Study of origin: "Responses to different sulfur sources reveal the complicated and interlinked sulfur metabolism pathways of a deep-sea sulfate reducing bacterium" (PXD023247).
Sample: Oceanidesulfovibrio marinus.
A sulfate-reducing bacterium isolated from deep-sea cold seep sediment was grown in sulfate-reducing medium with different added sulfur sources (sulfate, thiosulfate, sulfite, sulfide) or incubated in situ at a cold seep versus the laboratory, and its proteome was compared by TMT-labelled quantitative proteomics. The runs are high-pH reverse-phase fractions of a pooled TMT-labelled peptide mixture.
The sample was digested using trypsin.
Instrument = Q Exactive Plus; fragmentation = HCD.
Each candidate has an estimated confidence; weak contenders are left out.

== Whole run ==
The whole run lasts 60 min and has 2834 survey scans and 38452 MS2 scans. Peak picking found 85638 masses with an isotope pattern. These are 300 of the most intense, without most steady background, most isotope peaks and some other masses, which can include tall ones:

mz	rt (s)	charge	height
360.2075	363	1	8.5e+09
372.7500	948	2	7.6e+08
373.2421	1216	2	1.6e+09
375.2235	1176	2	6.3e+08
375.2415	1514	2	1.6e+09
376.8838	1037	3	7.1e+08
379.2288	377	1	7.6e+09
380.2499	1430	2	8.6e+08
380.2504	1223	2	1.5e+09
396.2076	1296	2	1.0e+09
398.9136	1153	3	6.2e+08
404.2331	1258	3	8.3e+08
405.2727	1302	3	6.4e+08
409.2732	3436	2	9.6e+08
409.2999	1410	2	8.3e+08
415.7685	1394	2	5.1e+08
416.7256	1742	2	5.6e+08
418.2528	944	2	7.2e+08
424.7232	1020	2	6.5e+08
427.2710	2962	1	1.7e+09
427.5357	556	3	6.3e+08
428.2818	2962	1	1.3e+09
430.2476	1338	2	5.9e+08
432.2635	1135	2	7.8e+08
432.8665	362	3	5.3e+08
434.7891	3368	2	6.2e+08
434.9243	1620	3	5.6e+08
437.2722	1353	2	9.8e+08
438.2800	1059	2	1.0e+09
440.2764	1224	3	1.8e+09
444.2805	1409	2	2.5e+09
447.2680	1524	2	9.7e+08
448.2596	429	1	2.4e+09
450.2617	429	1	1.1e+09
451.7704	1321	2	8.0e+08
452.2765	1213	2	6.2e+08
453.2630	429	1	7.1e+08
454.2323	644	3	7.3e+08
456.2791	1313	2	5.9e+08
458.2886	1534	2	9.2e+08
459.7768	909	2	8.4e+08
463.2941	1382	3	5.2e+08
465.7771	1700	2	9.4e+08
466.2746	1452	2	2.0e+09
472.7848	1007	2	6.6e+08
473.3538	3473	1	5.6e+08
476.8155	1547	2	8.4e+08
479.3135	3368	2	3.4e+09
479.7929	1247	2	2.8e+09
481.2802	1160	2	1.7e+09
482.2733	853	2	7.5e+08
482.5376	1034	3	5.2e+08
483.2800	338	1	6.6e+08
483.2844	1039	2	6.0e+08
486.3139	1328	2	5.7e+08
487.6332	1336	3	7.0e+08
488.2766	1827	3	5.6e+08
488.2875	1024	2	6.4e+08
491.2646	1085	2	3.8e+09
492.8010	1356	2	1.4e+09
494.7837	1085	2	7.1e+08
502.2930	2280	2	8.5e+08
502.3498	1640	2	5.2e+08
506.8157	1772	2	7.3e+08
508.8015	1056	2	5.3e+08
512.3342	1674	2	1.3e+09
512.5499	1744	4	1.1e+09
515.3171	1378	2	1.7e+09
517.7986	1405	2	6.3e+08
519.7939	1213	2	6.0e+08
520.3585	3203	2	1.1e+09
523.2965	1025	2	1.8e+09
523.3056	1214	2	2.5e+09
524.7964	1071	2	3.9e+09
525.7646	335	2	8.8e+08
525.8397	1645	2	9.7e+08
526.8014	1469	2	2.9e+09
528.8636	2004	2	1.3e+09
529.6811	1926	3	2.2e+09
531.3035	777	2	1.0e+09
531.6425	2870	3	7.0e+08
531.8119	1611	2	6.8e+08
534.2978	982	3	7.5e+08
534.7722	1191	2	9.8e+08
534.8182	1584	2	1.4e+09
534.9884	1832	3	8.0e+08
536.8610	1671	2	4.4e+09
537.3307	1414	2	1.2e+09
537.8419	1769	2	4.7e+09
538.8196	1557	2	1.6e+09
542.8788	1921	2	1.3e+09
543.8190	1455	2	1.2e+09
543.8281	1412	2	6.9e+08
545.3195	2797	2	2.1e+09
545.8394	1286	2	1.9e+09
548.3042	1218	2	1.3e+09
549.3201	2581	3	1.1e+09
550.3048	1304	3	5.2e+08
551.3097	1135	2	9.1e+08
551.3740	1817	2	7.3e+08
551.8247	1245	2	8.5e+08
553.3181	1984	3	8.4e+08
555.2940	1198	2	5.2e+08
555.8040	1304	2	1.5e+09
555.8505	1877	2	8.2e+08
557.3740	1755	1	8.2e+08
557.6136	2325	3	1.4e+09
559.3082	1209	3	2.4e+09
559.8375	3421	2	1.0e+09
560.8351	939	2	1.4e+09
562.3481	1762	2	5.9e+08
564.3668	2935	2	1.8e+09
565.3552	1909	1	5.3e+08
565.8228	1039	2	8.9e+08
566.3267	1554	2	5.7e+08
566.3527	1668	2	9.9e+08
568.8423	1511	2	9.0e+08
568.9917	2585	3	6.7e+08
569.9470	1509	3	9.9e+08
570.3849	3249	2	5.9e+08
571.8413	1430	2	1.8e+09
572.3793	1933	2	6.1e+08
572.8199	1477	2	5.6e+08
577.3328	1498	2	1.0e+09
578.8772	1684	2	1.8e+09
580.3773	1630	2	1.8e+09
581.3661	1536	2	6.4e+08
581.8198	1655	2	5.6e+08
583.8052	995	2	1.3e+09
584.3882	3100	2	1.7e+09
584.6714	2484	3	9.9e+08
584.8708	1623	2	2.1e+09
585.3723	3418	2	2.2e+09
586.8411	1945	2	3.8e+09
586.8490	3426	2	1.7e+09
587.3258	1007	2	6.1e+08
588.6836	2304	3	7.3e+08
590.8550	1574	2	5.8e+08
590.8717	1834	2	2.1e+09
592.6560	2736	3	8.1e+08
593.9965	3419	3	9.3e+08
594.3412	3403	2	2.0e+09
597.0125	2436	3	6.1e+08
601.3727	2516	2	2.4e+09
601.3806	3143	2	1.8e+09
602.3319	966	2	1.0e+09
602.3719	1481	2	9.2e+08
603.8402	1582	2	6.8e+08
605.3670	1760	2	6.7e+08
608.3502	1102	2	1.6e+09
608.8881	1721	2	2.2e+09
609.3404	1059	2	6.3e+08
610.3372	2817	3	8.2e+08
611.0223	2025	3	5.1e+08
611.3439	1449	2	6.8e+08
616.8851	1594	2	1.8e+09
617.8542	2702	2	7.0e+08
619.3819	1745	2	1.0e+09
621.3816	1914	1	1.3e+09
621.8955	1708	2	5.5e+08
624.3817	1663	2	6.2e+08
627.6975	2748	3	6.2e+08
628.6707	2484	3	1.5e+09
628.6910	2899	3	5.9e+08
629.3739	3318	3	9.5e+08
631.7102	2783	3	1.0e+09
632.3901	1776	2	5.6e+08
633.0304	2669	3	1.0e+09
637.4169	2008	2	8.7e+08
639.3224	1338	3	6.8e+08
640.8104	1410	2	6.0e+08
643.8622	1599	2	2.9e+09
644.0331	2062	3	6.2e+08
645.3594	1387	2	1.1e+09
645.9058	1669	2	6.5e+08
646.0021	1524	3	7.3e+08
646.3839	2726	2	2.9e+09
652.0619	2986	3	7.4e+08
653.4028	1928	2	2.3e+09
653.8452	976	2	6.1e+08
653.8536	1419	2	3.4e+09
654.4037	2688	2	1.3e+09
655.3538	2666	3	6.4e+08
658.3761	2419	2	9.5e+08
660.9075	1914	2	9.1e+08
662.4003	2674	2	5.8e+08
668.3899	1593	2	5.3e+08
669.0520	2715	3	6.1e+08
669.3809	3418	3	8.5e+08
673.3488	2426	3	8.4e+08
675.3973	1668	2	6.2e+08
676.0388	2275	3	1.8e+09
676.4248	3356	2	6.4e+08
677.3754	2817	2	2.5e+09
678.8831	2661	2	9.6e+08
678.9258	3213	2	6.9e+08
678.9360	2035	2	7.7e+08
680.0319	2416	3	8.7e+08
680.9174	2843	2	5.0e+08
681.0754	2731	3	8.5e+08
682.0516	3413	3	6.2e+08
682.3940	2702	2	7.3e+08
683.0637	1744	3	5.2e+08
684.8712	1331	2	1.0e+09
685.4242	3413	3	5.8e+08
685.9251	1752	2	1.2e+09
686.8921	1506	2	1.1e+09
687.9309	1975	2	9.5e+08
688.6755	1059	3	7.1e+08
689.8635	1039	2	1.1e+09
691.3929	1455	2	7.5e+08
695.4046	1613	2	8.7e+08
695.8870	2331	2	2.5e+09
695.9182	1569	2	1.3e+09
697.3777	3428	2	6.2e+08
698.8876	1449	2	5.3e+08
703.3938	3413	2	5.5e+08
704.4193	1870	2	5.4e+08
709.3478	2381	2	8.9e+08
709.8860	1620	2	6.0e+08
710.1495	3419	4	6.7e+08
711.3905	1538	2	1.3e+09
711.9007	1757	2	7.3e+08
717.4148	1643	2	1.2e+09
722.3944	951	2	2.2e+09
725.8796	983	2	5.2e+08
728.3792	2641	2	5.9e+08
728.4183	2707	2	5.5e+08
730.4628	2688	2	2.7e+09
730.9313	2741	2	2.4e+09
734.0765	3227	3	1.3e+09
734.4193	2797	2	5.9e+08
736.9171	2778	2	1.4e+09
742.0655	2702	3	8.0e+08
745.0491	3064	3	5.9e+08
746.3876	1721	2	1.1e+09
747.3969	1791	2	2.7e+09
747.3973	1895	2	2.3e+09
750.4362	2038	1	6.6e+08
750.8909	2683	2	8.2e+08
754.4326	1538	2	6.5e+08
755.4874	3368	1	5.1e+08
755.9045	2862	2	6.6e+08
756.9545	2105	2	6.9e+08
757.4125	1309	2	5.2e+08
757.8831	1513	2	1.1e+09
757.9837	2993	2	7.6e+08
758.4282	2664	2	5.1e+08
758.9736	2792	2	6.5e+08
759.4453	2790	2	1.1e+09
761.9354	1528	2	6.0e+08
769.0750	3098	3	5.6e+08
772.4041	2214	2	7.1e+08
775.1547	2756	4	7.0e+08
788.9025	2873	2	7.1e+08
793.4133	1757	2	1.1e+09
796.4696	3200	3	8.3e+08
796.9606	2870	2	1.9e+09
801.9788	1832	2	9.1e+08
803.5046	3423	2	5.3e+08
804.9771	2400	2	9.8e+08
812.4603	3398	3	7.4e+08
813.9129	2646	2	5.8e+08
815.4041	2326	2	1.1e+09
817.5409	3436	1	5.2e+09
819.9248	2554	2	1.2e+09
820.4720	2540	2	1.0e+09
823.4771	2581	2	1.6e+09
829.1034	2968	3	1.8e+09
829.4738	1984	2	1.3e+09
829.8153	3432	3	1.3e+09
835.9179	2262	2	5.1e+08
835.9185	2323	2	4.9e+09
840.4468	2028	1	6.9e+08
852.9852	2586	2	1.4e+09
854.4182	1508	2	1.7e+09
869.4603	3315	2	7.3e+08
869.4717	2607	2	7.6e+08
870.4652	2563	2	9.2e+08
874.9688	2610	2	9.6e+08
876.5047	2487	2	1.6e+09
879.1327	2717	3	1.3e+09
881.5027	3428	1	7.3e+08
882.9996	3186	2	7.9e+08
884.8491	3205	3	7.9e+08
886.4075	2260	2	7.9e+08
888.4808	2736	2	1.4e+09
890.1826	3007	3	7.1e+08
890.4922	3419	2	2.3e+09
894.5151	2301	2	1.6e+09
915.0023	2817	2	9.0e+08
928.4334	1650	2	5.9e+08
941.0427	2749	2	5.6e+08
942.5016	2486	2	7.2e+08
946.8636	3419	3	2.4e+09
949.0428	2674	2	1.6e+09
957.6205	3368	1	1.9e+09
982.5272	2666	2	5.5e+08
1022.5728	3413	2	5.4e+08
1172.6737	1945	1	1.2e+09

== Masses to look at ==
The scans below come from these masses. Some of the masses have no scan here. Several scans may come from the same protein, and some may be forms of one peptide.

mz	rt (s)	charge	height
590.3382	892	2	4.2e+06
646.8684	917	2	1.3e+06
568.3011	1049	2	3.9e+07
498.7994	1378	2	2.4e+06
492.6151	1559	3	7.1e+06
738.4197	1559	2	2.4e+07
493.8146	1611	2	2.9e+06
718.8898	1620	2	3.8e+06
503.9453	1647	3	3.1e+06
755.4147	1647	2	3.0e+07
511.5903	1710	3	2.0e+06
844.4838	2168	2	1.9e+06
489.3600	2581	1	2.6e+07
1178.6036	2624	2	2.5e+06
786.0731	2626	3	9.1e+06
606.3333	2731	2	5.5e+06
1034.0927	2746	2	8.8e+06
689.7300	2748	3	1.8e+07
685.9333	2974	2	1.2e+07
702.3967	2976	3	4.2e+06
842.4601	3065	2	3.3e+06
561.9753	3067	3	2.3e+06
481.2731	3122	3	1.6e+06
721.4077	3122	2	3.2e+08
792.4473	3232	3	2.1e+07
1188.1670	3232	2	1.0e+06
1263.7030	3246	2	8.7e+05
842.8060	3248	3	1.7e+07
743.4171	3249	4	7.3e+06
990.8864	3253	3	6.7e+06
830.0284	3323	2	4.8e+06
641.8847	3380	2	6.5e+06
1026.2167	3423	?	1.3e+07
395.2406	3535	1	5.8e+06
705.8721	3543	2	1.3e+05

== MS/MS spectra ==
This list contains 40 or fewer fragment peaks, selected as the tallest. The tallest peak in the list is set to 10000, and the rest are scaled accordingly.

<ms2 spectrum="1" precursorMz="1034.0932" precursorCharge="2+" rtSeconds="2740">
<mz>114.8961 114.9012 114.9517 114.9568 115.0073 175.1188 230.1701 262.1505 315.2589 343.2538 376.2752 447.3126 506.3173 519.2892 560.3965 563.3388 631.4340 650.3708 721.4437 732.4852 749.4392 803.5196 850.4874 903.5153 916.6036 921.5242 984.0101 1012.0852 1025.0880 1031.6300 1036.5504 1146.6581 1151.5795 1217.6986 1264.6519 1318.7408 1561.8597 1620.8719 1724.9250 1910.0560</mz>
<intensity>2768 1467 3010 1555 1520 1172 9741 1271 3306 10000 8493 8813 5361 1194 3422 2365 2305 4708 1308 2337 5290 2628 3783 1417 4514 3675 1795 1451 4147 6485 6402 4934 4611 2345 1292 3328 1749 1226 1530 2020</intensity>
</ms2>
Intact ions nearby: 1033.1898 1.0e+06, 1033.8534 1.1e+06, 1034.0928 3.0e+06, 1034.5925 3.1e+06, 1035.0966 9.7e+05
Rank 1: [TMT6plex]-LYGSVTAN[Deamidated]DIATAIAK[TMT6plex], probability 0.99
Peak annotations: 230.17 intact tag, 315.26 a1, 343.25 b1, 376.28 y1, 447.31 y2, 506.32 b2, 560.40 y3, 563.34 b3, 631.43 y4, 650.37 b4, 721.44 a5, 732.49 y5, 749.44 b5, 803.52 y6, 850.49 b6, 903.52 b7-H2O, 916.60 y7, 921.52 b7, 1025.09 p-H2O^2+, 1031.63 y8, 1036.55 b8, 1146.66 y9, 1151.58 b9, 1217.70 y10, 1264.65 b10, 1318.74 y11, 1561.86 y14, 1620.87 b14, 1724.93 y15

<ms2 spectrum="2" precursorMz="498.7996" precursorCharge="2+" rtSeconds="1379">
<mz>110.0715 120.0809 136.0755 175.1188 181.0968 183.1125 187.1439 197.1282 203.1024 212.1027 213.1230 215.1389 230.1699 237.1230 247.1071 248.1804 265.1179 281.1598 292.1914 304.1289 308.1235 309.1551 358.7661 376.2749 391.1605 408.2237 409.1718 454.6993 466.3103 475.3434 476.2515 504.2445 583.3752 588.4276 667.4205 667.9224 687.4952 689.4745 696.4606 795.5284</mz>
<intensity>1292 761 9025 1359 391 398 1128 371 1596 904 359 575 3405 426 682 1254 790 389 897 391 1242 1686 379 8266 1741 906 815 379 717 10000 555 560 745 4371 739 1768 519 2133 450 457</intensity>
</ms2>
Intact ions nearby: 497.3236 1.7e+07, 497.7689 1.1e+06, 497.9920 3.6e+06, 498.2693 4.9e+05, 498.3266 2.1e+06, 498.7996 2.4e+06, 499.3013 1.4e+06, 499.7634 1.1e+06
Rank 1: SGYTLVK[TMT6plex], probability 0.95
Peak annotations: 136.08 Imm-Y, 187.14 int TL-CO, 197.13 int TL-H2O, 215.14 int TL, 230.17 intact tag, 237.12 int YT-CO, 247.11 int YT-H2O, 265.12 int YT, 308.12 b3, 376.27 y1, 391.16 b4-H2O, 409.17 b4, 475.34 y2, 504.24 b5-H2O, 588.43 y3, 689.47 y4

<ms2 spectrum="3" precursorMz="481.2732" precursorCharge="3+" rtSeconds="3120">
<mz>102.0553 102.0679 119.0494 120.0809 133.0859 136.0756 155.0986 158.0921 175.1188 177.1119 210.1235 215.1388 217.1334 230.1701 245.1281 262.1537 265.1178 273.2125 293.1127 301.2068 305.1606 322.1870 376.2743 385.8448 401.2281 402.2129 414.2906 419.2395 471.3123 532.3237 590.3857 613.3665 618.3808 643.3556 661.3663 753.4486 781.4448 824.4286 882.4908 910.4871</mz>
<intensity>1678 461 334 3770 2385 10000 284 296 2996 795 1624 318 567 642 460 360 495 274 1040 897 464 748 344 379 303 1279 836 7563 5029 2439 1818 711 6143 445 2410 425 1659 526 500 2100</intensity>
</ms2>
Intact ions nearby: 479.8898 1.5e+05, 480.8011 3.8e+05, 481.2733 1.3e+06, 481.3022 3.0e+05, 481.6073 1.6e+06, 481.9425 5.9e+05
Rank 1: [TMT6plex]-ALGFYEIPFR, probability 0.99
Peak annotations: 102.06 Imm-E, 120.08 Imm-F, 136.08 Imm-Y, 158.09 y1-NH3, 175.12 y1, 210.12 y3^2+, 217.13 int PF-CO, 230.17 intact tag, 245.13 int PF, 265.12 int YE-CO, 273.21 a1, 293.11 int YE, 301.21 b1, 305.16 y2-NH3, 322.19 y2, 401.23 y3-H2O, 402.21 y3-NH3, 414.29 b2, 419.24 y3, 471.31 b3, 532.32 y4, 590.39 a4, 618.38 b4, 643.36 y5-H2O, 661.37 y5, 753.45 a5, 781.44 b5, 824.43 y6, 882.49 a6, 910.49 b6

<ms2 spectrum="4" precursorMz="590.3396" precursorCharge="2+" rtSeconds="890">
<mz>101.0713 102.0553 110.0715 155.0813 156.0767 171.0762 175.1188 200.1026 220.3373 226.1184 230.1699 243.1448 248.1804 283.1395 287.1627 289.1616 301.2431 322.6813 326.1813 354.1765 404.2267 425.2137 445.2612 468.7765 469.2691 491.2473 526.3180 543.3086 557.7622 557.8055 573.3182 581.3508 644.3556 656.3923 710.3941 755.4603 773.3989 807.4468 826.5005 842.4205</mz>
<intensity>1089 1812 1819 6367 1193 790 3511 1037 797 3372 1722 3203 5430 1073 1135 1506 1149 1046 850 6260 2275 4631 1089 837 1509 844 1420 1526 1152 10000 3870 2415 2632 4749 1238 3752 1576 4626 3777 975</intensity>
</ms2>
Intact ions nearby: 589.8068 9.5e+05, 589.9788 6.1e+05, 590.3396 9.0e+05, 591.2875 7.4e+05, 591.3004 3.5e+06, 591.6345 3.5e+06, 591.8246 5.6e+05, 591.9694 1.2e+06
Rank 1: no reliable match
Several fragments fit a peptide of similar m/z: [TMT6plex]-SAGQAESTPEGVIHR (3+), giving 175.12 y1, 445.26 b3, 573.32 b4, 581.35 y5, 644.36 b5, 710.39 y6, 773.40 b6, 807.45 y7

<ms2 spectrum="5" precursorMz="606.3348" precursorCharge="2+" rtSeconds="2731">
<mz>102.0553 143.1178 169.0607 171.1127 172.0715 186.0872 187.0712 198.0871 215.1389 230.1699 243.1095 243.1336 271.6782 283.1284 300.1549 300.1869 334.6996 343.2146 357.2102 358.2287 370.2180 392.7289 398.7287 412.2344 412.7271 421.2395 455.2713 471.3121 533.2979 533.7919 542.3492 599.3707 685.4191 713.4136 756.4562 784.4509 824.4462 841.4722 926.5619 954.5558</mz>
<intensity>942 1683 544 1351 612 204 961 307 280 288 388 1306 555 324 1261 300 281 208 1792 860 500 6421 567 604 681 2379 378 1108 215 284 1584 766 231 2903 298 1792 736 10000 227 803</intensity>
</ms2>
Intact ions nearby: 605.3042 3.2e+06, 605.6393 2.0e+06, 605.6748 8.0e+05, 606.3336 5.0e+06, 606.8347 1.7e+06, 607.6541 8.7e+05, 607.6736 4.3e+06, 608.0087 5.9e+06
Rank 1: no reliable match

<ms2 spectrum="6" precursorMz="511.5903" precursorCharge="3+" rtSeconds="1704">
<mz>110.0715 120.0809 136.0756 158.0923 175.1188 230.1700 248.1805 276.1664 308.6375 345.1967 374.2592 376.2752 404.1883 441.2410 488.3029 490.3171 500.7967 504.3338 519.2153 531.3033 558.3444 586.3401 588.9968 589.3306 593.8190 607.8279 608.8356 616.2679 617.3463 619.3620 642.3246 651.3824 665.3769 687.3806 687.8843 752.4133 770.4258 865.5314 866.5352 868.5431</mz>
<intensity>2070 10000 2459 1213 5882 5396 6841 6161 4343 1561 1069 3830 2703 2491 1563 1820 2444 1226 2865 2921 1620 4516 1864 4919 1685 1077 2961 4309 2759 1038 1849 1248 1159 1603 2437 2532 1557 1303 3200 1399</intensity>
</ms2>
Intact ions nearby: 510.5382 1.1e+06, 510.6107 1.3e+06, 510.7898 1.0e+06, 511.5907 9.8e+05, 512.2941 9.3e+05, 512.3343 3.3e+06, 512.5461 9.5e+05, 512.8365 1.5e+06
Rank 1: unassigned

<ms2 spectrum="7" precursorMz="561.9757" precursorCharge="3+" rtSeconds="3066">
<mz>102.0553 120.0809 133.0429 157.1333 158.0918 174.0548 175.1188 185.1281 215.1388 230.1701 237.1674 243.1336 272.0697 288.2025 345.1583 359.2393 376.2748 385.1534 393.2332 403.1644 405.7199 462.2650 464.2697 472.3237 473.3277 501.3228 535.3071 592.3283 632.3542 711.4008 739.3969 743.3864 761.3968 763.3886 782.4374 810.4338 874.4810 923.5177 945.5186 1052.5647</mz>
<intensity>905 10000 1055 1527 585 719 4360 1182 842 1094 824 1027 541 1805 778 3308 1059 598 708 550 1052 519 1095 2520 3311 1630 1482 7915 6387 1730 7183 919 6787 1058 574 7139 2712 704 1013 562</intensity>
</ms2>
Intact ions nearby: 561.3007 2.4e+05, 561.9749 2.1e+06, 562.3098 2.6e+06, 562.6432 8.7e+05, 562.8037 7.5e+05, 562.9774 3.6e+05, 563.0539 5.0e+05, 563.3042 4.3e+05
Rank 1: [TMT6plex]-YAAGFALEC[Carbamidomethyl]LAIR, probability 0.99
Peak annotations: 102.06 Imm-E, 120.08 Imm-F, 133.04 Imm-C(cam), 157.13 int AL-CO, 158.09 y1-NH3, 175.12 y1, 185.13 int AL, 215.14 int LE-CO, 230.17 intact tag, 243.13 int LE, 288.20 y2, 345.16 int C[Carbamidomethyl]LA, 359.24 y3, 385.15 int LEC[Carbamidomethyl]-H2O, 393.23 b1, 403.16 int LEC[Carbamidomethyl], 464.27 b2, 472.32 y4, 535.31 b3, 592.33 b4, 632.35 y5, 711.40 a5, 739.40 b5, 743.39 y6-H2O, 761.40 y6, 782.44 a6, 810.43 b6, 874.48 y7, 923.52 b7, 945.52 y8, 1052.56 b8

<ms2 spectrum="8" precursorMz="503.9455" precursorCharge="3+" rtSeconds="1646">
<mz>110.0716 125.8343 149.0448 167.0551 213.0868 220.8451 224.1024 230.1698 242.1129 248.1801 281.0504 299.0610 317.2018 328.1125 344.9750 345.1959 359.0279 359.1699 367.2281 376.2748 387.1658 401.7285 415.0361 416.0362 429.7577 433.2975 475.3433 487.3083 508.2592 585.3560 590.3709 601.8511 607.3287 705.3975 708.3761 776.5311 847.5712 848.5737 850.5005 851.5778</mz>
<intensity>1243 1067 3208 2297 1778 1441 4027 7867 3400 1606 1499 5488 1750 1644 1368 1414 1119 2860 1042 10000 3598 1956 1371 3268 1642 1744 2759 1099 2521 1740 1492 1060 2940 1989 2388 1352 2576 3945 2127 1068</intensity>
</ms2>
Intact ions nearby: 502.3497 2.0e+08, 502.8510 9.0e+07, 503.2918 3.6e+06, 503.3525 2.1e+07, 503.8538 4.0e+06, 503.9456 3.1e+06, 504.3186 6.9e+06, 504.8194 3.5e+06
Rank 1: [TMT6plex]-DYVTPDDVK[TMT6plex], probability 0.99
Peak annotations: 230.17 intact tag, 317.20 a1, 328.11 int PDD, 345.20 b1, 376.27 y1, 401.73 y5^2+, 475.34 y2, 508.26 b2, 590.37 y3, 607.33 b3, 705.40 y4, 708.38 b4

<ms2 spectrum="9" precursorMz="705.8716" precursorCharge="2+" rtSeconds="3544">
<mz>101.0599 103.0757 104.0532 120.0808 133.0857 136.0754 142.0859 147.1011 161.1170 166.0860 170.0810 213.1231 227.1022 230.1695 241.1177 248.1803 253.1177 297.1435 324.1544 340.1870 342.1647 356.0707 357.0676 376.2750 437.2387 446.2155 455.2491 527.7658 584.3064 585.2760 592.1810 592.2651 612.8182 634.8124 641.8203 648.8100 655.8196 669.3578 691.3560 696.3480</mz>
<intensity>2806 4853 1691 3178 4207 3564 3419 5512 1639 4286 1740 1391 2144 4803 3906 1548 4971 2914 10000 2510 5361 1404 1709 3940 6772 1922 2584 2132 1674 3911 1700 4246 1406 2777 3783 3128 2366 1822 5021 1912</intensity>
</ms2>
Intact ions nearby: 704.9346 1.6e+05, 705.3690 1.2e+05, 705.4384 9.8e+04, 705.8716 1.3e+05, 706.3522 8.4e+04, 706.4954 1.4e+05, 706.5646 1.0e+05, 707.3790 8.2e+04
Rank 1: no peptide assigned

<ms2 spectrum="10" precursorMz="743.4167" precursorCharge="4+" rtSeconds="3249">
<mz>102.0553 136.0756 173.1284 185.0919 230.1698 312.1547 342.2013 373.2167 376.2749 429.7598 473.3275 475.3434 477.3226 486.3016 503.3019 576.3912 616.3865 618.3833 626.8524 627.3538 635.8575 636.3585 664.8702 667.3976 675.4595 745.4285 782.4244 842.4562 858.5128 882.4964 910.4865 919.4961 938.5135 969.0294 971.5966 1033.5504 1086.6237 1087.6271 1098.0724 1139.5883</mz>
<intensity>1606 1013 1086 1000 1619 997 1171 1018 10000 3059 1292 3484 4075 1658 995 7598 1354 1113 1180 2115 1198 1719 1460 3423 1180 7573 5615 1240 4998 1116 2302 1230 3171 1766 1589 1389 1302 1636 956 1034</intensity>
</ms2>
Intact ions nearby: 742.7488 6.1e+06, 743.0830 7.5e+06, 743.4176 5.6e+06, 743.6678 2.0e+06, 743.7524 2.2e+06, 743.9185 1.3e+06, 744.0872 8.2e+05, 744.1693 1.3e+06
Rank 1: [TMT6plex]-ALGFYEIPFRPYPGVEETVTVK[TMT6plex], probability 0.99
Peak annotations: 102.06 Imm-E, 136.08 Imm-Y, 230.17 intact tag, 376.27 y1, 475.34 y2, 576.39 y3, 618.38 b4, 635.86 y10-NH3^2+, 636.36 y10-NH3^2+ M+1, 675.46 y4, 842.46 b12^2+, 882.50 a6, 910.49 b6, 919.50 b14^2+, 969.03 b15^2+, 1033.55 b16^2+, 1098.07 b17^2+, 1139.59 b18-H2O^2+

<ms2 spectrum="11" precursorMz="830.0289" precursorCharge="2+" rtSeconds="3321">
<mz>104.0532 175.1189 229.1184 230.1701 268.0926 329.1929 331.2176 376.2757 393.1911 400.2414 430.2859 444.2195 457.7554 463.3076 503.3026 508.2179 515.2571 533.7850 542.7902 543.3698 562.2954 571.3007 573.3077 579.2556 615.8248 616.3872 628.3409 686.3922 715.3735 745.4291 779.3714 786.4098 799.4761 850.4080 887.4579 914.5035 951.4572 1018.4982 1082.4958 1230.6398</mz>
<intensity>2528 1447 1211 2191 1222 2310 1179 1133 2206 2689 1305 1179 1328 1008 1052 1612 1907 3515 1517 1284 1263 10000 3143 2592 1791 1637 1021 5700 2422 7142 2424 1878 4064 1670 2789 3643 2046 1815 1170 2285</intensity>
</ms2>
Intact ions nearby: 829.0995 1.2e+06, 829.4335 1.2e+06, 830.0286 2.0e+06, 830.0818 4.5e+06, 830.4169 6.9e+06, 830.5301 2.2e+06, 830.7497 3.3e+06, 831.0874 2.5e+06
Rank 1: [TMT6plex]-TVLGLQELLSK[TMT6plex], probability 0.90
Peak annotations: 230.17 intact tag, 331.22 b1, 376.28 y1, 430.29 b2, 463.31 y2, 543.37 b3

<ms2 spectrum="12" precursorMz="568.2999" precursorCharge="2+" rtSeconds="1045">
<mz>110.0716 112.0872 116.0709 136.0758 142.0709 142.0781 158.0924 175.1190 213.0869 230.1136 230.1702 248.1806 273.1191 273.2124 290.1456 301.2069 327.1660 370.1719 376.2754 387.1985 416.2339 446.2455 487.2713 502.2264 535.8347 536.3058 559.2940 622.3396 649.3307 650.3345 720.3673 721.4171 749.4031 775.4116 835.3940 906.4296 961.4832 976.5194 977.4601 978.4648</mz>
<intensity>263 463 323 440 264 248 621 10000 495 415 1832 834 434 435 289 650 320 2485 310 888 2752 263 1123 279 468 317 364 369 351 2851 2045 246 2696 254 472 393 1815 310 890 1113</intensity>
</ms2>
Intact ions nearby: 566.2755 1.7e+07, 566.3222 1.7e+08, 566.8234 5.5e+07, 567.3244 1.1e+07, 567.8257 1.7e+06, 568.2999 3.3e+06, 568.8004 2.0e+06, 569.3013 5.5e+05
Rank 1: [TMT6plex]-ADAYVPDR, probability 0.99
Peak annotations: 112.09 Imm-R-NH3, 136.08 Imm-Y, 158.09 y1-NH3, 175.12 y1, 213.09 int PD, 230.17 intact tag, 273.12 y2-NH3, 273.21 a1, 290.15 y2, 301.21 b1, 370.17 y3-NH3, 387.20 y3, 416.23 b2, 487.27 b3, 559.29 p-H2O^2+, 622.34 a4, 649.33 y5, 650.33 b4, 720.37 y6, 749.40 b5, 835.39 y7, 961.48 b7

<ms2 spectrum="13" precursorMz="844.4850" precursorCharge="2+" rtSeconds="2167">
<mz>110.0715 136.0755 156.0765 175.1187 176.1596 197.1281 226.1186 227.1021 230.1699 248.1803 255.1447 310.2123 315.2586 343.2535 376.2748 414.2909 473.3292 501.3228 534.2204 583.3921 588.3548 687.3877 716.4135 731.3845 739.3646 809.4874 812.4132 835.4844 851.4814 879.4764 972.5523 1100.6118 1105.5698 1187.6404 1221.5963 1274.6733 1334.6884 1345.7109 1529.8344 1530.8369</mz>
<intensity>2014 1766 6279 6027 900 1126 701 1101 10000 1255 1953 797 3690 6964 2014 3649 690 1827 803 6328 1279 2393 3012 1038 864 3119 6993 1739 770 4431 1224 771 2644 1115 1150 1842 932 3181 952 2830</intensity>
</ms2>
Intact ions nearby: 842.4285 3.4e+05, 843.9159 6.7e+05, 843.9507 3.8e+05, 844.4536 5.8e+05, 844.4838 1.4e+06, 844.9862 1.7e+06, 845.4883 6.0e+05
Rank 1: [TMT6plex]-IASSQYPEPVIVR, probability 0.99
Peak annotations: 136.08 Imm-Y, 175.12 y1, 197.13 int PV, 227.10 int PE, 230.17 intact tag, 310.21 int PVI, 315.26 a1, 343.25 b1, 414.29 b2, 473.33 a3, 501.32 b3, 583.39 y5, 588.35 b4, 716.41 b5, 809.49 y7, 835.48 p-H2O^2+, 851.48 a6, 879.48 b6, 972.55 y8, 1100.61 y9, 1105.57 b8, 1187.64 y10, 1274.67 y11, 1345.71 y12

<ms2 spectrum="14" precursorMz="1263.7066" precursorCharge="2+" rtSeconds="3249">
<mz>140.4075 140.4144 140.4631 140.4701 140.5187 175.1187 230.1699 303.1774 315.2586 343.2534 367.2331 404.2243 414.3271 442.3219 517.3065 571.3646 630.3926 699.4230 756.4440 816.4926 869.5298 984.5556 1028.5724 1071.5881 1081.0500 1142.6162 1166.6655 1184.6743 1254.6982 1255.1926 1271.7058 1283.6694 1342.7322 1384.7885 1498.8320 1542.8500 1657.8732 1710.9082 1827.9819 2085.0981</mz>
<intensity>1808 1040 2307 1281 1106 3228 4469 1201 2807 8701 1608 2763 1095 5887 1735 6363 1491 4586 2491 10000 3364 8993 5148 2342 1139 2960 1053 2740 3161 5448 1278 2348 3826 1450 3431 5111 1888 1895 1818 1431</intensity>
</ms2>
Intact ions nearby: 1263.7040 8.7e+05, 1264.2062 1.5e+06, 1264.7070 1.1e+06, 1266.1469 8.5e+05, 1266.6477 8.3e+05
Rank 1: [TMT6plex]-LVEQGIDSISLNPDSVLLTQR, probability 0.99
Peak annotations: 175.12 y1, 230.17 intact tag, 303.18 y2, 315.26 a1, 343.25 b1, 404.22 y3, 414.33 a2, 442.32 b2, 517.31 y4, 571.36 b3, 630.39 y5, 699.42 b4, 756.44 b5, 816.49 y7, 869.53 b6, 984.56 b7, 1028.57 y9, 1071.59 b8, 1142.62 y10, 1166.67 b9-H2O, 1184.67 b9, 1254.70 p-H2O^2+, 1255.19 p-NH3^2+, 1271.71 b10, 1342.73 y12, 1384.79 b11, 1498.83 b12, 1542.85 y14, 1657.87 y15, 1710.91 b14, 1827.98 y17, 2085.10 y19

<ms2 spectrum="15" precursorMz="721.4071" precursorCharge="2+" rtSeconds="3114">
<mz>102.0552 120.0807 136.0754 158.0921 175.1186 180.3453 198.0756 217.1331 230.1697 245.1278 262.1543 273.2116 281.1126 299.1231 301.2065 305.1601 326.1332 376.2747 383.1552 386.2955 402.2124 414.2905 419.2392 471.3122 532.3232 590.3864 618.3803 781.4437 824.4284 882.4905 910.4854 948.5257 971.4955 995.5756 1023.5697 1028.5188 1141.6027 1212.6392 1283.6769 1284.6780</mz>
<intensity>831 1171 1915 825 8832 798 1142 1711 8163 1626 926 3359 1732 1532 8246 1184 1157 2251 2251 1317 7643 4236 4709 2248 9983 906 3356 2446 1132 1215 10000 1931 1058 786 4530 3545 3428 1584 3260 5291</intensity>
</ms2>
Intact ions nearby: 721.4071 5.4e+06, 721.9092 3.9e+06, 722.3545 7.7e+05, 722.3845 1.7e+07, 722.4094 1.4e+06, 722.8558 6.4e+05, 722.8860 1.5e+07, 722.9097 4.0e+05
The same neutral mass as scan 3, at another charge and at about the same time. Recurring here: scan 3's b3, b4, b5, b6, y1, y3, y4 and y6.
Rank 1: [TMT6plex]-ALGFYEIPFR, probability 0.99
Peak annotations: 102.06 Imm-E, 120.08 Imm-F, 136.08 Imm-Y, 158.09 y1-NH3, 175.12 y1, 217.13 int PF-CO, 230.17 intact tag, 245.13 int PF, 273.21 a1, 301.21 b1, 305.16 y2-NH3, 386.30 a2, 402.21 y3-NH3, 414.29 b2, 419.24 y3, 471.31 b3, 532.32 y4, 590.39 a4, 618.38 b4, 781.44 b5, 824.43 y6, 882.49 a6, 910.49 b6, 971.50 y7, 995.58 a7, 1023.57 b7, 1028.52 y8, 1141.60 y9

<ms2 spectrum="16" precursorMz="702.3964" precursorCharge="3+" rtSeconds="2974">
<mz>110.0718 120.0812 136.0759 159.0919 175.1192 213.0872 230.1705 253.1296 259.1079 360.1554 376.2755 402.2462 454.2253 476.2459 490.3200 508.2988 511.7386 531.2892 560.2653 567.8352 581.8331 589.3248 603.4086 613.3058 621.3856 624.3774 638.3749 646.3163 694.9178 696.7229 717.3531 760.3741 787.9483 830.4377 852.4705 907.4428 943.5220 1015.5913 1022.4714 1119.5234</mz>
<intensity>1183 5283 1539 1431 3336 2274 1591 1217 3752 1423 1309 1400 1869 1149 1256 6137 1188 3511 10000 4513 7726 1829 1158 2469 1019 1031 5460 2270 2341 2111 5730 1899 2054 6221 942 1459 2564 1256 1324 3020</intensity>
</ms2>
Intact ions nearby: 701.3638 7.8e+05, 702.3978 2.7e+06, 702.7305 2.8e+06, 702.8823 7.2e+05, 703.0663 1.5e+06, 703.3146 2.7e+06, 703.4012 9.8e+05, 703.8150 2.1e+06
Rank 1: [TMT6plex]-RGPIFTNFLLADEINR, probability 0.99
Peak annotations: 120.08 Imm-F, 175.12 y1, 230.17 intact tag, 402.25 y3, 508.30 b7^2+, 531.29 y4, 581.83 b8^2+, 638.37 b9^2+, 646.32 y5, 694.92 b10^2+, 696.72 p-NH3^3+, 717.35 y6, 787.95 b12^2+, 830.44 y7, 852.47 b13^2+, 943.52 y8, 1015.59 b7

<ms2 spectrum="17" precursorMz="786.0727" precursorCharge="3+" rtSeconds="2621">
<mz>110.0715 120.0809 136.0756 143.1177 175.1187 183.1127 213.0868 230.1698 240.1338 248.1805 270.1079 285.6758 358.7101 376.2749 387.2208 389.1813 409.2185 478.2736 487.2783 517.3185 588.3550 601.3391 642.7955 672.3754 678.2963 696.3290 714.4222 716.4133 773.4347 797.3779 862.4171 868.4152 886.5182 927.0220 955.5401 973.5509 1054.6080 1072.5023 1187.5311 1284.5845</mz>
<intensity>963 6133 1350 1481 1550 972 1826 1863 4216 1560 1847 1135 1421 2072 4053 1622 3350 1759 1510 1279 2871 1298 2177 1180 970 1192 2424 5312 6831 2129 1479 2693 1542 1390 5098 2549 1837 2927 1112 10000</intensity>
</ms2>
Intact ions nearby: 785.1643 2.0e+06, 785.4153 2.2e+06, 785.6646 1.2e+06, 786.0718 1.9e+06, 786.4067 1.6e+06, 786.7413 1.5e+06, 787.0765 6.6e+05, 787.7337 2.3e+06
Rank 1: [TMT6plex]-SLSAQGISVPDGFATTADAYR, probability 0.99
Peak annotations: 120.08 Imm-F, 136.08 Imm-Y, 175.12 y1, 213.09 int PD, 230.17 intact tag, 270.11 int PDG, 409.22 y3, 517.32 b3, 588.36 b4, 642.80 y12^2+, 696.33 y6, 716.41 b5, 773.43 b6, 797.38 y7, 868.42 y8, 886.52 b7, 955.54 b8-H2O, 973.55 b8, 1054.61 b9-H2O, 1072.50 y10, 1187.53 y11, 1284.58 y12

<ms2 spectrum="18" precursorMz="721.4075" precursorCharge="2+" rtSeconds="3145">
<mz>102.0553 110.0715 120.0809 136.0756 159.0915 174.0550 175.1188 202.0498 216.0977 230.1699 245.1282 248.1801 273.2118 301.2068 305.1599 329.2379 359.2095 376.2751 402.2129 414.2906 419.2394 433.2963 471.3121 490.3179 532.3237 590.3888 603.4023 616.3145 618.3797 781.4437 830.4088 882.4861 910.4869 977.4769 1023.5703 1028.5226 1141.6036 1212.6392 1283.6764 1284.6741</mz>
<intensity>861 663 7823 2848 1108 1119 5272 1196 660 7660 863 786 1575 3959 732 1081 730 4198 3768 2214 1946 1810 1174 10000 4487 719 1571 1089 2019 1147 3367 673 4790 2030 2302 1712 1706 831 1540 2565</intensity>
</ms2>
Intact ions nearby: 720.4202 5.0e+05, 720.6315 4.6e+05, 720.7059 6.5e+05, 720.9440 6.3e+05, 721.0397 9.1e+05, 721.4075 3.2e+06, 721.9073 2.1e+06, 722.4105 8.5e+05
Same precursor as scan 15. Recurring here: that scan's b5, b6, b7, y1, y3, y4, y8 and y9.
Rank 1: [TMT6plex]-ALGFYEIPFR, probability 0.99
Peak annotations: 102.06 Imm-E, 120.08 Imm-F, 136.08 Imm-Y, 175.12 y1, 230.17 intact tag, 245.13 int PF, 273.21 a1, 301.21 b1, 305.16 y2-NH3, 402.21 y3-NH3, 414.29 b2, 419.24 y3, 471.31 b3, 532.32 y4, 590.39 a4, 618.38 b4, 781.44 b5, 882.49 a6, 910.49 b6, 1023.57 b7, 1028.52 y8, 1141.60 y9

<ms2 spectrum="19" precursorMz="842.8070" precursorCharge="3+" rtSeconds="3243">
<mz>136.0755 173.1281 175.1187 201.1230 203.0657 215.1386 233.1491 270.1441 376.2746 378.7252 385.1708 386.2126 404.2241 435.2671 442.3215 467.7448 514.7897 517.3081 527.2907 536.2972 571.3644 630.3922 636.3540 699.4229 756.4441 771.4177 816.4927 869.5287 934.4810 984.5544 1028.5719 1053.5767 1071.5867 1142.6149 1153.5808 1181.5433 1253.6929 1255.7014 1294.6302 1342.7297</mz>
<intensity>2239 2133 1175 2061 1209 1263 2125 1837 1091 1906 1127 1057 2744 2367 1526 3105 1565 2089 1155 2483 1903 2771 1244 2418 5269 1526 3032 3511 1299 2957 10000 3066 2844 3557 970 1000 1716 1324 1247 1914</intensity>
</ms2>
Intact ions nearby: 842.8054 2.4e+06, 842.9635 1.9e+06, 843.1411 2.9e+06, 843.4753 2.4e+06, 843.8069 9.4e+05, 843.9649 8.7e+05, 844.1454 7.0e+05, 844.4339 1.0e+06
The same neutral mass as scan 14, in a different charge state and at about the same time. Recurring here: scan 14's y1, y3, y4, y5, y7, y9, y10 and y12.
Rank 1: [TMT6plex]-LVEQGIDSISLNPDSVLLTQR, probability 0.99
Peak annotations: 173.13 int SI-CO, 175.12 y1, 201.12 int SI, 203.07 int DS, 215.14 int LT, 386.21 y3-H2O, 404.22 y3, 442.32 b2, 514.79 y9^2+, 517.31 y4, 571.36 b3, 630.39 y5, 699.42 b4, 756.44 b5, 816.49 y7, 869.53 b6, 984.55 b7, 1028.57 y9, 1053.58 b8-H2O, 1071.59 b8, 1142.61 y10, 1253.69 b10-H2O, 1255.70 y11, 1342.73 y12

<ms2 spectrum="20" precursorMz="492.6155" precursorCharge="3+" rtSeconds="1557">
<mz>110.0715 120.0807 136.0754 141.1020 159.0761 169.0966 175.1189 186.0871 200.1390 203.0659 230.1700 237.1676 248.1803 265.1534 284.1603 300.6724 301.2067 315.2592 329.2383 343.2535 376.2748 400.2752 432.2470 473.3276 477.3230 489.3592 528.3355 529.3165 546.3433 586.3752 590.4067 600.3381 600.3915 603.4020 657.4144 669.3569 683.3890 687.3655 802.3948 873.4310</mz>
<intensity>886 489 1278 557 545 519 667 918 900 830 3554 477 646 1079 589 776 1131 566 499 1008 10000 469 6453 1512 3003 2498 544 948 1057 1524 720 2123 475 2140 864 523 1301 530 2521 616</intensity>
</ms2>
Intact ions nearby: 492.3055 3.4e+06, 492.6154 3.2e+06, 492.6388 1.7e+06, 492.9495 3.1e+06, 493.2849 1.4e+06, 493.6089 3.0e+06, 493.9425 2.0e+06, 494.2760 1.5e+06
Rank 1: [TMT6plex]-AMPASDANLK[TMT6plex], probability 0.99
Peak annotations: 141.10 int PA-CO, 159.08 int AS, 169.10 int PA, 186.09 int AN, 203.07 int SD, 230.17 intact tag, 301.21 b1, 376.27 y1, 432.25 b2, 489.36 y2, 586.38 y3-NH3, 600.34 b4, 603.40 y3, 657.41 y4-NH3, 669.36 b5-H2O, 687.37 b5, 802.39 b6, 873.43 b7

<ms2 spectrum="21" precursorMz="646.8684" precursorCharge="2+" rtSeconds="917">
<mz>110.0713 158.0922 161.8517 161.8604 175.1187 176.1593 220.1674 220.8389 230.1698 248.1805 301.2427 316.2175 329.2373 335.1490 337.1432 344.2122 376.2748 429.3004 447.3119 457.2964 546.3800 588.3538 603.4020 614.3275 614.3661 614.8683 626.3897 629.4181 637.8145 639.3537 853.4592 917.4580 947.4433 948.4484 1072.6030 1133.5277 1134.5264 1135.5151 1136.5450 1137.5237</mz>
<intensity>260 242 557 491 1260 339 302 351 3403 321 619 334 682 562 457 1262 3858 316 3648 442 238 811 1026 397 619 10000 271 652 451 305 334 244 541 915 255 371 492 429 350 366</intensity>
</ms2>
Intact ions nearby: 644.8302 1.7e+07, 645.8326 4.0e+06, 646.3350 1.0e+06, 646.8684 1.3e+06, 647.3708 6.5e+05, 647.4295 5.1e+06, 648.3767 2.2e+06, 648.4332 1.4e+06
Rank 1: [TMT6plex]-VQM[Oxidation]TPDK[TMT6plex], probability 0.99
Peak annotations: 230.17 intact tag, 301.24 a1, 329.24 b1, 376.27 y1, 429.30 a2, 457.30 b2, 588.35 y3, 614.87 p-CH4SO^2+, 853.46 b6-CH4SO, 917.46 b6

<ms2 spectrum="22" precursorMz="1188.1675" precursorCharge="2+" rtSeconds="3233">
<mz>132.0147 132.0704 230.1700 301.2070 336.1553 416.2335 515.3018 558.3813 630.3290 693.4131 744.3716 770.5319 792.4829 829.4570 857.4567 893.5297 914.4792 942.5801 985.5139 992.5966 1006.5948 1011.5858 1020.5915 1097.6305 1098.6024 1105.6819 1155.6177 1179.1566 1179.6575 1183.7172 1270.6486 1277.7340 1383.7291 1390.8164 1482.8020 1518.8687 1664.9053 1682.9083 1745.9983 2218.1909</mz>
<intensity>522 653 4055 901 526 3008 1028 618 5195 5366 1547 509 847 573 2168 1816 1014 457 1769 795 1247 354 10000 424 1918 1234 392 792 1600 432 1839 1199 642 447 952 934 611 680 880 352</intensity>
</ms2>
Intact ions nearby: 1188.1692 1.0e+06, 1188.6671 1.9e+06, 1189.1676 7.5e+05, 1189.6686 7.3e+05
Rank 1: [TMT6plex]-ADVDNLGALGDIVTVK[TMT6plex]PGY, probability 0.99
Peak annotations: 230.17 intact tag, 301.21 b1, 336.16 y3, 416.23 b2, 515.30 b3, 558.38 int TVK[TMT6plex], 630.33 b4, 693.41 y4, 744.37 b5, 792.48 y5, 829.46 a6, 857.46 b6, 893.53 y6, 914.48 b7, 985.51 b8, 992.60 y7, 1011.59 b16-H2O^2+, 1020.59 b16^2+, 1097.63 b18^2+, 1098.60 b9, 1105.68 y8, 1155.62 b10, 1179.16 p-H2O^2+, 1179.66 p-NH3^2+, 1270.65 b11, 1277.73 y10, 1383.73 b12, 1390.82 y11, 1482.80 b13, 1518.87 y13, 1664.91 b15-H2O, 1682.91 b15, 1746.00 y15

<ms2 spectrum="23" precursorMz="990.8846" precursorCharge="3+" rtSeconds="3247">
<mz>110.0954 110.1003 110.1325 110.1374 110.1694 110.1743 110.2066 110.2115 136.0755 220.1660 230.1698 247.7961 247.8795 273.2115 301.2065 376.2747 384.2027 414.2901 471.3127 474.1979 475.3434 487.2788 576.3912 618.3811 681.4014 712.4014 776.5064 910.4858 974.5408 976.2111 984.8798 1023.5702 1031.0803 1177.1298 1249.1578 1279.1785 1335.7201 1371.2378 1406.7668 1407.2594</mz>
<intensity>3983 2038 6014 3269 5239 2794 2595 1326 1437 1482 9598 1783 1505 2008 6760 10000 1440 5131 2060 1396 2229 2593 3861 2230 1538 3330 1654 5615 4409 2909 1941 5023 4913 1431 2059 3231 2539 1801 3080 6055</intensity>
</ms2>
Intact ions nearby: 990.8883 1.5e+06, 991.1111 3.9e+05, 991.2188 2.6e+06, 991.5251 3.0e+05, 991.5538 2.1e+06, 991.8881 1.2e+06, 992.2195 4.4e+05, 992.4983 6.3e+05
The same neutral mass as scan 10, at another charge and at about the same time. Shared peaks include that scan's b4, b6, y1, y2 and y3.
Rank 1: [TMT6plex]-ALGFYEIPFRPYPGVEETVTVK[TMT6plex], probability 0.99
Peak annotations: 136.08 Imm-Y, 230.17 intact tag, 273.21 a1, 301.21 b1, 376.27 y1, 414.29 b2, 471.31 b3, 475.34 y2, 576.39 y3, 618.38 b4, 712.40 b10^2+, 776.51 y5, 910.49 b6, 974.54 y15^2+, 984.88 p-H2O^3+, 1023.57 b7, 1031.08 y16^2+, 1177.13 y18^2+, 1279.18 y20^2+, 1335.72 y21^2+, 1406.77 b10-NH3

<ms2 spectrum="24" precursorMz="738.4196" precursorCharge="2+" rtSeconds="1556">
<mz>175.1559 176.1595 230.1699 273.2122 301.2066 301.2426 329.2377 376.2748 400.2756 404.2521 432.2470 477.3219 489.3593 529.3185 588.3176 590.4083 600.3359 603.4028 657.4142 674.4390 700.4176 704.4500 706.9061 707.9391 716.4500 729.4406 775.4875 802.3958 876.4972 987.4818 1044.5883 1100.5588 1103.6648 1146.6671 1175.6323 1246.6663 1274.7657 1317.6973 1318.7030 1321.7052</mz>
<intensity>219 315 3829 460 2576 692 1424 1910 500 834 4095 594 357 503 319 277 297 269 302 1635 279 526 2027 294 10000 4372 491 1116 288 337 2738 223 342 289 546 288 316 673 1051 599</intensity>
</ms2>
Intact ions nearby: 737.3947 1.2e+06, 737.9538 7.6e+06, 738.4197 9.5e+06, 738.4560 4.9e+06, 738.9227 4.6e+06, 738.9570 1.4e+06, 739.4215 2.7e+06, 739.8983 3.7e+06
The same neutral mass as scan 20, at another charge and at about the same time. Recurring here: that scan's b1, b2, b4, b6, y1, y2 and y3.
Rank 1: [TMT6plex]-AMPASDANLK[TMT6plex], probability 0.99
Peak annotations: 230.17 intact tag, 273.21 a1, 301.21 b1, 376.27 y1, 404.25 a2, 432.25 b2, 489.36 y2, 588.32 y9^2+, 600.34 b4, 603.40 y3, 657.41 y4-NH3, 674.44 y4, 802.40 b6, 876.50 y6, 987.48 b8, 1044.59 y8, 1100.56 b9, 1175.63 y9

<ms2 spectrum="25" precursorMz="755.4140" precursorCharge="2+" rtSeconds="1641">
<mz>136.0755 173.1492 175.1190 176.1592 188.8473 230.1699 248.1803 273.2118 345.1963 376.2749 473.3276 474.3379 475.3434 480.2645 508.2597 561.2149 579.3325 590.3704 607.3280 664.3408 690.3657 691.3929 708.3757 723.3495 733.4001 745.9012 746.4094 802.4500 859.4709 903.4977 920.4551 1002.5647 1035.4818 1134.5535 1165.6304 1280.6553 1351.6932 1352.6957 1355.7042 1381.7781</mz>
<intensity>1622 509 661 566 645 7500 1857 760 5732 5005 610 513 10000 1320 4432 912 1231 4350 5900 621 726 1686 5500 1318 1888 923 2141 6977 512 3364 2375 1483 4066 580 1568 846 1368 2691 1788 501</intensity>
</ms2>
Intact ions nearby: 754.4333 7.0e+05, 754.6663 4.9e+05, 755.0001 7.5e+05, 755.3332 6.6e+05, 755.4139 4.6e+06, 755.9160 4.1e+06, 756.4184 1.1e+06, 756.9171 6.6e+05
The same neutral mass as scan 8, in a different charge state and at about the same time. Shared peaks include scan 8's b1, b2, b3, b4, y1, y2 and y3.
Rank 1: [TMT6plex]-DYVTPDDVK[TMT6plex], probability 0.99
Peak annotations: 136.08 Imm-Y, 230.17 intact tag, 345.20 b1, 376.27 y1, 475.34 y2, 480.26 a2, 508.26 b2, 579.33 a3, 590.37 y3, 607.33 b3, 690.37 b4-H2O, 708.38 b4, 746.41 p-H2O^2+, 802.45 y5, 903.50 y6, 920.46 b6, 1002.56 y7, 1035.48 b7, 1134.55 b8, 1165.63 y8

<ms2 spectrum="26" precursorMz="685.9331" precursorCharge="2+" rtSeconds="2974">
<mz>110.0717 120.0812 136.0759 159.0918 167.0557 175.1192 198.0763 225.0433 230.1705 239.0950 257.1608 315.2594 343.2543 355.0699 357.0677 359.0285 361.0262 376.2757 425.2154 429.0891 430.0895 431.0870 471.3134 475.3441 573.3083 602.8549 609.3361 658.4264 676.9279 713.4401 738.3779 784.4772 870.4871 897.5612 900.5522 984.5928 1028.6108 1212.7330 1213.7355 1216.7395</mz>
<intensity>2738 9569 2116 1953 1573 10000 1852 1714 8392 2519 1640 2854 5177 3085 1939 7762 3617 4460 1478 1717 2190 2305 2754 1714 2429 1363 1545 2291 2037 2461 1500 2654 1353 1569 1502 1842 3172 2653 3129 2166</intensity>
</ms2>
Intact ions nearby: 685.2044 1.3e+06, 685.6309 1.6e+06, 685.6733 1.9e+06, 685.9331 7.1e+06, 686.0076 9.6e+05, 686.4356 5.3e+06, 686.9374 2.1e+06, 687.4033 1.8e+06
Rank 1: [TMT6plex]-LQLEAISLVR, probability 0.99
Peak annotations: 175.12 y1, 230.17 intact tag, 257.16 y2-NH3, 315.26 a1, 343.25 b1, 471.31 b2, 658.43 y6, 676.93 p-H2O^2+, 713.44 b4, 784.48 b5, 897.56 b6, 900.55 y8, 984.59 b7, 1028.61 y9

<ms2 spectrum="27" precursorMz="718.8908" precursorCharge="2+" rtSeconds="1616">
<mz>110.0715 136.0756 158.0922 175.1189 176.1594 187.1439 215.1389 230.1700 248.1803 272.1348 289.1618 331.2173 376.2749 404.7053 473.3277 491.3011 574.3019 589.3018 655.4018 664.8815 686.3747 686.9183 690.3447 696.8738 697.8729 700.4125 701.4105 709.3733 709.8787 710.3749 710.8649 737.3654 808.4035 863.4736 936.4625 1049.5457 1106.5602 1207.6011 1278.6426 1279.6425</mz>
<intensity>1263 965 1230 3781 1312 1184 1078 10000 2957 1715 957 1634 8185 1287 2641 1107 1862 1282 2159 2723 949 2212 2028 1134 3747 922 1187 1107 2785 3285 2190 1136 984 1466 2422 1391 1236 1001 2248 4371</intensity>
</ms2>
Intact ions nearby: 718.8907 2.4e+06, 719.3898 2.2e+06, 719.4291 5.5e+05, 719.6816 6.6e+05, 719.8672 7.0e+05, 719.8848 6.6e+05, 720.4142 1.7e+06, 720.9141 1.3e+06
Rank 1: [TMT6plex]-TNEYAQLVGGR, probability 0.99
Peak annotations: 136.08 Imm-Y, 158.09 y1-NH3, 175.12 y1, 230.17 intact tag, 272.13 y3-NH3, 289.16 y3, 331.22 b1, 574.30 b3, 700.41 y7, 709.37 a4, 709.88 p-H2O^2+, 710.37 p-NH3^2+, 737.37 b4, 808.40 b5, 863.47 y8, 936.46 b6, 1049.55 b7, 1106.56 y10

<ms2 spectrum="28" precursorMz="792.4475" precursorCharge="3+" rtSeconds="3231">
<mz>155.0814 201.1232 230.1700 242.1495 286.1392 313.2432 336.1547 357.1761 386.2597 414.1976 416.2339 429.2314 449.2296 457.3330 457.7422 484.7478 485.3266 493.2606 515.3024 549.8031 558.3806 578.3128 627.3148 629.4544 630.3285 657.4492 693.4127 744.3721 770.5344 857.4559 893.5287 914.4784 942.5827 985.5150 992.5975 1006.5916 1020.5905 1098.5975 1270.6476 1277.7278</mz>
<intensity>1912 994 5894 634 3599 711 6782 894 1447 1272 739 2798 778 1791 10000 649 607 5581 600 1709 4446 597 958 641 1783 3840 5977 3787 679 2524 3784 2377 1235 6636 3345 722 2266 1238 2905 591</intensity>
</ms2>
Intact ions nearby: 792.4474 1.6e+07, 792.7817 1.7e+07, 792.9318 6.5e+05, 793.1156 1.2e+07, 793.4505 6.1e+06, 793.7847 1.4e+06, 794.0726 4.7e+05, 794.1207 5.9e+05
The same neutral mass as scan 22, in a different charge state and at about the same time. Shared peaks include that scan's b9, b11, b16^2+, y3, y4, y6, y7 and y10.
Rank 1: [TMT6plex]-ADVDNLGALGDIVTVK[TMT6plex]PGY, probability 0.99
Peak annotations: 155.08 int PG, 201.12 int VT, 230.17 intact tag, 242.15 int LGA, 286.14 int LGD, 336.15 y3, 357.18 int ALGD, 416.23 b2, 429.23 int DIVT, 457.33 int VK[TMT6plex], 515.30 b3, 558.38 int TVK[TMT6plex], 630.33 b4, 657.45 int VTVK[TMT6plex], 693.41 y4, 744.37 b5, 857.46 b6, 893.53 y6, 914.48 b7, 985.52 b8, 992.60 y7, 1020.59 b16^2+, 1098.60 b9, 1270.65 b11, 1277.73 y10

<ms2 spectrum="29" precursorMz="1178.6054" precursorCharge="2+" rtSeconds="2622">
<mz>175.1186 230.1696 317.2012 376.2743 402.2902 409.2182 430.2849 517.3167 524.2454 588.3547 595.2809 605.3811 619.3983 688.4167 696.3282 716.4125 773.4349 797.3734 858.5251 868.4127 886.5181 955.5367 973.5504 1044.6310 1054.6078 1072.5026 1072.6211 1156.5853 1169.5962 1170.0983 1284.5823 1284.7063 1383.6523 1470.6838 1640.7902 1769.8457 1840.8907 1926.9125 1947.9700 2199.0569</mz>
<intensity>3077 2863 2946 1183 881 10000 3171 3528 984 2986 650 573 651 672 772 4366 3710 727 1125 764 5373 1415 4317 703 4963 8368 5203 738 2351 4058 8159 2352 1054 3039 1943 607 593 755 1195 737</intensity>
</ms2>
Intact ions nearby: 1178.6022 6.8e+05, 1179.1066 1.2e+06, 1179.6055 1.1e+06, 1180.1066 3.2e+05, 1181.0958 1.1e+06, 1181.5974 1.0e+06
The same neutral mass as scan 17, in a different charge state and at about the same time. The peaks in common include that scan's b8, y1, y3, y6, y7, y8, y10 and y12.
Rank 1: [TMT6plex]-SLSAQGISVPDGFATTADAYR, probability 0.99
Peak annotations: 175.12 y1, 230.17 intact tag, 317.20 b1, 402.29 a2, 409.22 y3, 430.28 b2, 517.32 b3, 524.25 y4, 588.35 b4, 595.28 y5, 688.42 a5, 696.33 y6, 716.41 b5, 773.43 b6, 797.37 y7, 858.53 a7, 868.41 y8, 886.52 b7, 955.54 b8-H2O, 973.55 b8, 1054.61 b9-H2O, 1072.50 y10, 1072.62 b9, 1169.60 p-H2O^2+, 1170.10 p-H2O^2+ M+1, 1284.58 y12, 1284.71 b11, 1383.65 y13, 1470.68 y14, 1640.79 y16, 1926.91 y19, 1947.97 b18

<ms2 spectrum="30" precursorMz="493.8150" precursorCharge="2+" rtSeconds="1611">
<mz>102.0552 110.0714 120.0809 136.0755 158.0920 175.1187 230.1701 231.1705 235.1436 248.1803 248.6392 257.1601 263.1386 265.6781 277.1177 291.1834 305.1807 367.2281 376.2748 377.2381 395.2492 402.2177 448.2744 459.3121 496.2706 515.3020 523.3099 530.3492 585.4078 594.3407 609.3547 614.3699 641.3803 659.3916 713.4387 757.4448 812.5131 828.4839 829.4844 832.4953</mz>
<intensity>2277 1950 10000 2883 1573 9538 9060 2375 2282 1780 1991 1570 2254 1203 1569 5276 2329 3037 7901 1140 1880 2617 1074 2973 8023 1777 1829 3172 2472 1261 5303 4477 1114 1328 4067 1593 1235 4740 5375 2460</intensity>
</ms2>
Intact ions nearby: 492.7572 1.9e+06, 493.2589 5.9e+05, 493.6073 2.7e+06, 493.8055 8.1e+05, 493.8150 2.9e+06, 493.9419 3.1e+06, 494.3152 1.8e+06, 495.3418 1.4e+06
Rank 1: [TMT6plex]-GDLVVVR, probability 0.99
Peak annotations: 158.09 y1-NH3, 175.12 y1, 230.17 intact tag, 257.16 y2-NH3, 402.22 b2, 515.30 b3, 585.41 y5, 614.37 b4, 713.44 b5, 812.51 b6

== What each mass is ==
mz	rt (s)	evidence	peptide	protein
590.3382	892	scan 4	unknown	-
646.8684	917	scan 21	[TMT6plex]-VQM[Oxidation]TPDK[TMT6plex]	MoxR family ATPase (A0ABX6NA22)
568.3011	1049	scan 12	[TMT6plex]-ADAYVPDR	eutC
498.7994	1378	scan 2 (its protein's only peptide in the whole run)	SGYTLVK[TMT6plex]	murB (rests on one peptide)
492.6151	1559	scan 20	[TMT6plex]-AMPASDANLK[TMT6plex]	rplI
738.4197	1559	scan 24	[TMT6plex]-AMPASDANLK[TMT6plex]	rplI
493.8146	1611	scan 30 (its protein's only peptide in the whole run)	[TMT6plex]-GDLVVVR	UPF0280 family protein (A0ABX6NKJ2) (rests on one peptide)
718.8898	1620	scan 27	[TMT6plex]-TNEYAQLVGGR	ppsA
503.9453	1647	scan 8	[TMT6plex]-DYVTPDDVK[TMT6plex]	MoxR family ATPase (A0ABX6NA22)
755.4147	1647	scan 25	[TMT6plex]-DYVTPDDVK[TMT6plex]	MoxR family ATPase (A0ABX6NA22)
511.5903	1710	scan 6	unknown	-
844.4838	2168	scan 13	[TMT6plex]-IASSQYPEPVIVR	ppsA
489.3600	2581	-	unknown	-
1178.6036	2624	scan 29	[TMT6plex]-SLSAQGISVPDGFATTADAYR	ppsA
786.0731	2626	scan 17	[TMT6plex]-SLSAQGISVPDGFATTADAYR	ppsA
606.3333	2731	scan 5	unknown	-
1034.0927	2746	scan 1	[TMT6plex]-LYGSVTAN[Deamidated]DIATAIAK[TMT6plex]	rplI
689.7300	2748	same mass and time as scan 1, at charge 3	[TMT6plex]-LYGSVTAN[Deamidated]DIATAIAK[TMT6plex]	rplI
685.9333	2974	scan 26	[TMT6plex]-LQLEAISLVR	eutC
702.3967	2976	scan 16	[TMT6plex]-RGPIFTNFLLADEINR	MoxR family ATPase (A0ABX6NA22)
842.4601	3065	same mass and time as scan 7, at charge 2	[TMT6plex]-YAAGFALEC[Carbamidomethyl]LAIR	ppsA
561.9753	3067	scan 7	[TMT6plex]-YAAGFALEC[Carbamidomethyl]LAIR	ppsA
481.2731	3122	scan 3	[TMT6plex]-ALGFYEIPFR	rplI
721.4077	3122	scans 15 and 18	[TMT6plex]-ALGFYEIPFR	rplI
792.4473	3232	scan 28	[TMT6plex]-ADVDNLGALGDIVTVK[TMT6plex]PGY	rplI
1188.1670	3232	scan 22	[TMT6plex]-ADVDNLGALGDIVTVK[TMT6plex]PGY	rplI
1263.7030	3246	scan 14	[TMT6plex]-LVEQGIDSISLNPDSVLLTQR	ppsA
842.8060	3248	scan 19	[TMT6plex]-LVEQGIDSISLNPDSVLLTQR	ppsA
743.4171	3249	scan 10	[TMT6plex]-ALGFYEIPFRPYPGVEETVTVK[TMT6plex]	rplI
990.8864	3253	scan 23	[TMT6plex]-ALGFYEIPFRPYPGVEETVTVK[TMT6plex]	rplI
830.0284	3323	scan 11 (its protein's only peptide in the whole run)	[TMT6plex]-TVLGLQELLSK[TMT6plex]	Uncharacterized protein (A0A6P1ZHL6) (rests on one peptide)
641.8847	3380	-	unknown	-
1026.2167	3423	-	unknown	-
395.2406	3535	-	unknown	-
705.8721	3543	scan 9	unknown	-

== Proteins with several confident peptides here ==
- Scans 1, 3, 10, 15, 18, 20, 22, 23, 24 and 28: 5 peptides of Large ribosomal subunit protein bL9 (rplI, A0ABX6NK14). These scans cover residues 7-25, 36-45, 89-104 and 126-147 of its 216 residues.
- Scans 7, 13, 14, 17, 19, 27 and 29: 5 peptides of Phosphoenolpyruvate synthase (ppsA, A0ABX6NM34). These scans cover residues 34-54, 566-578, 584-594, 618-630 and 765-785 of its 797 residues.
- Scans 8, 16, 21 and 25: 3 peptides of MoxR family ATPase (E8L03_00260, A0ABX6NA22). These scans cover residues 66-72, 94-109 and 268-276 of its 315 residues.
- Scans 12 and 26: 2 peptides of Ectoine utilization protein EutC (eutC, A0ABX6NH62). These scans cover residues 146-155 and 244-251 of its 330 residues.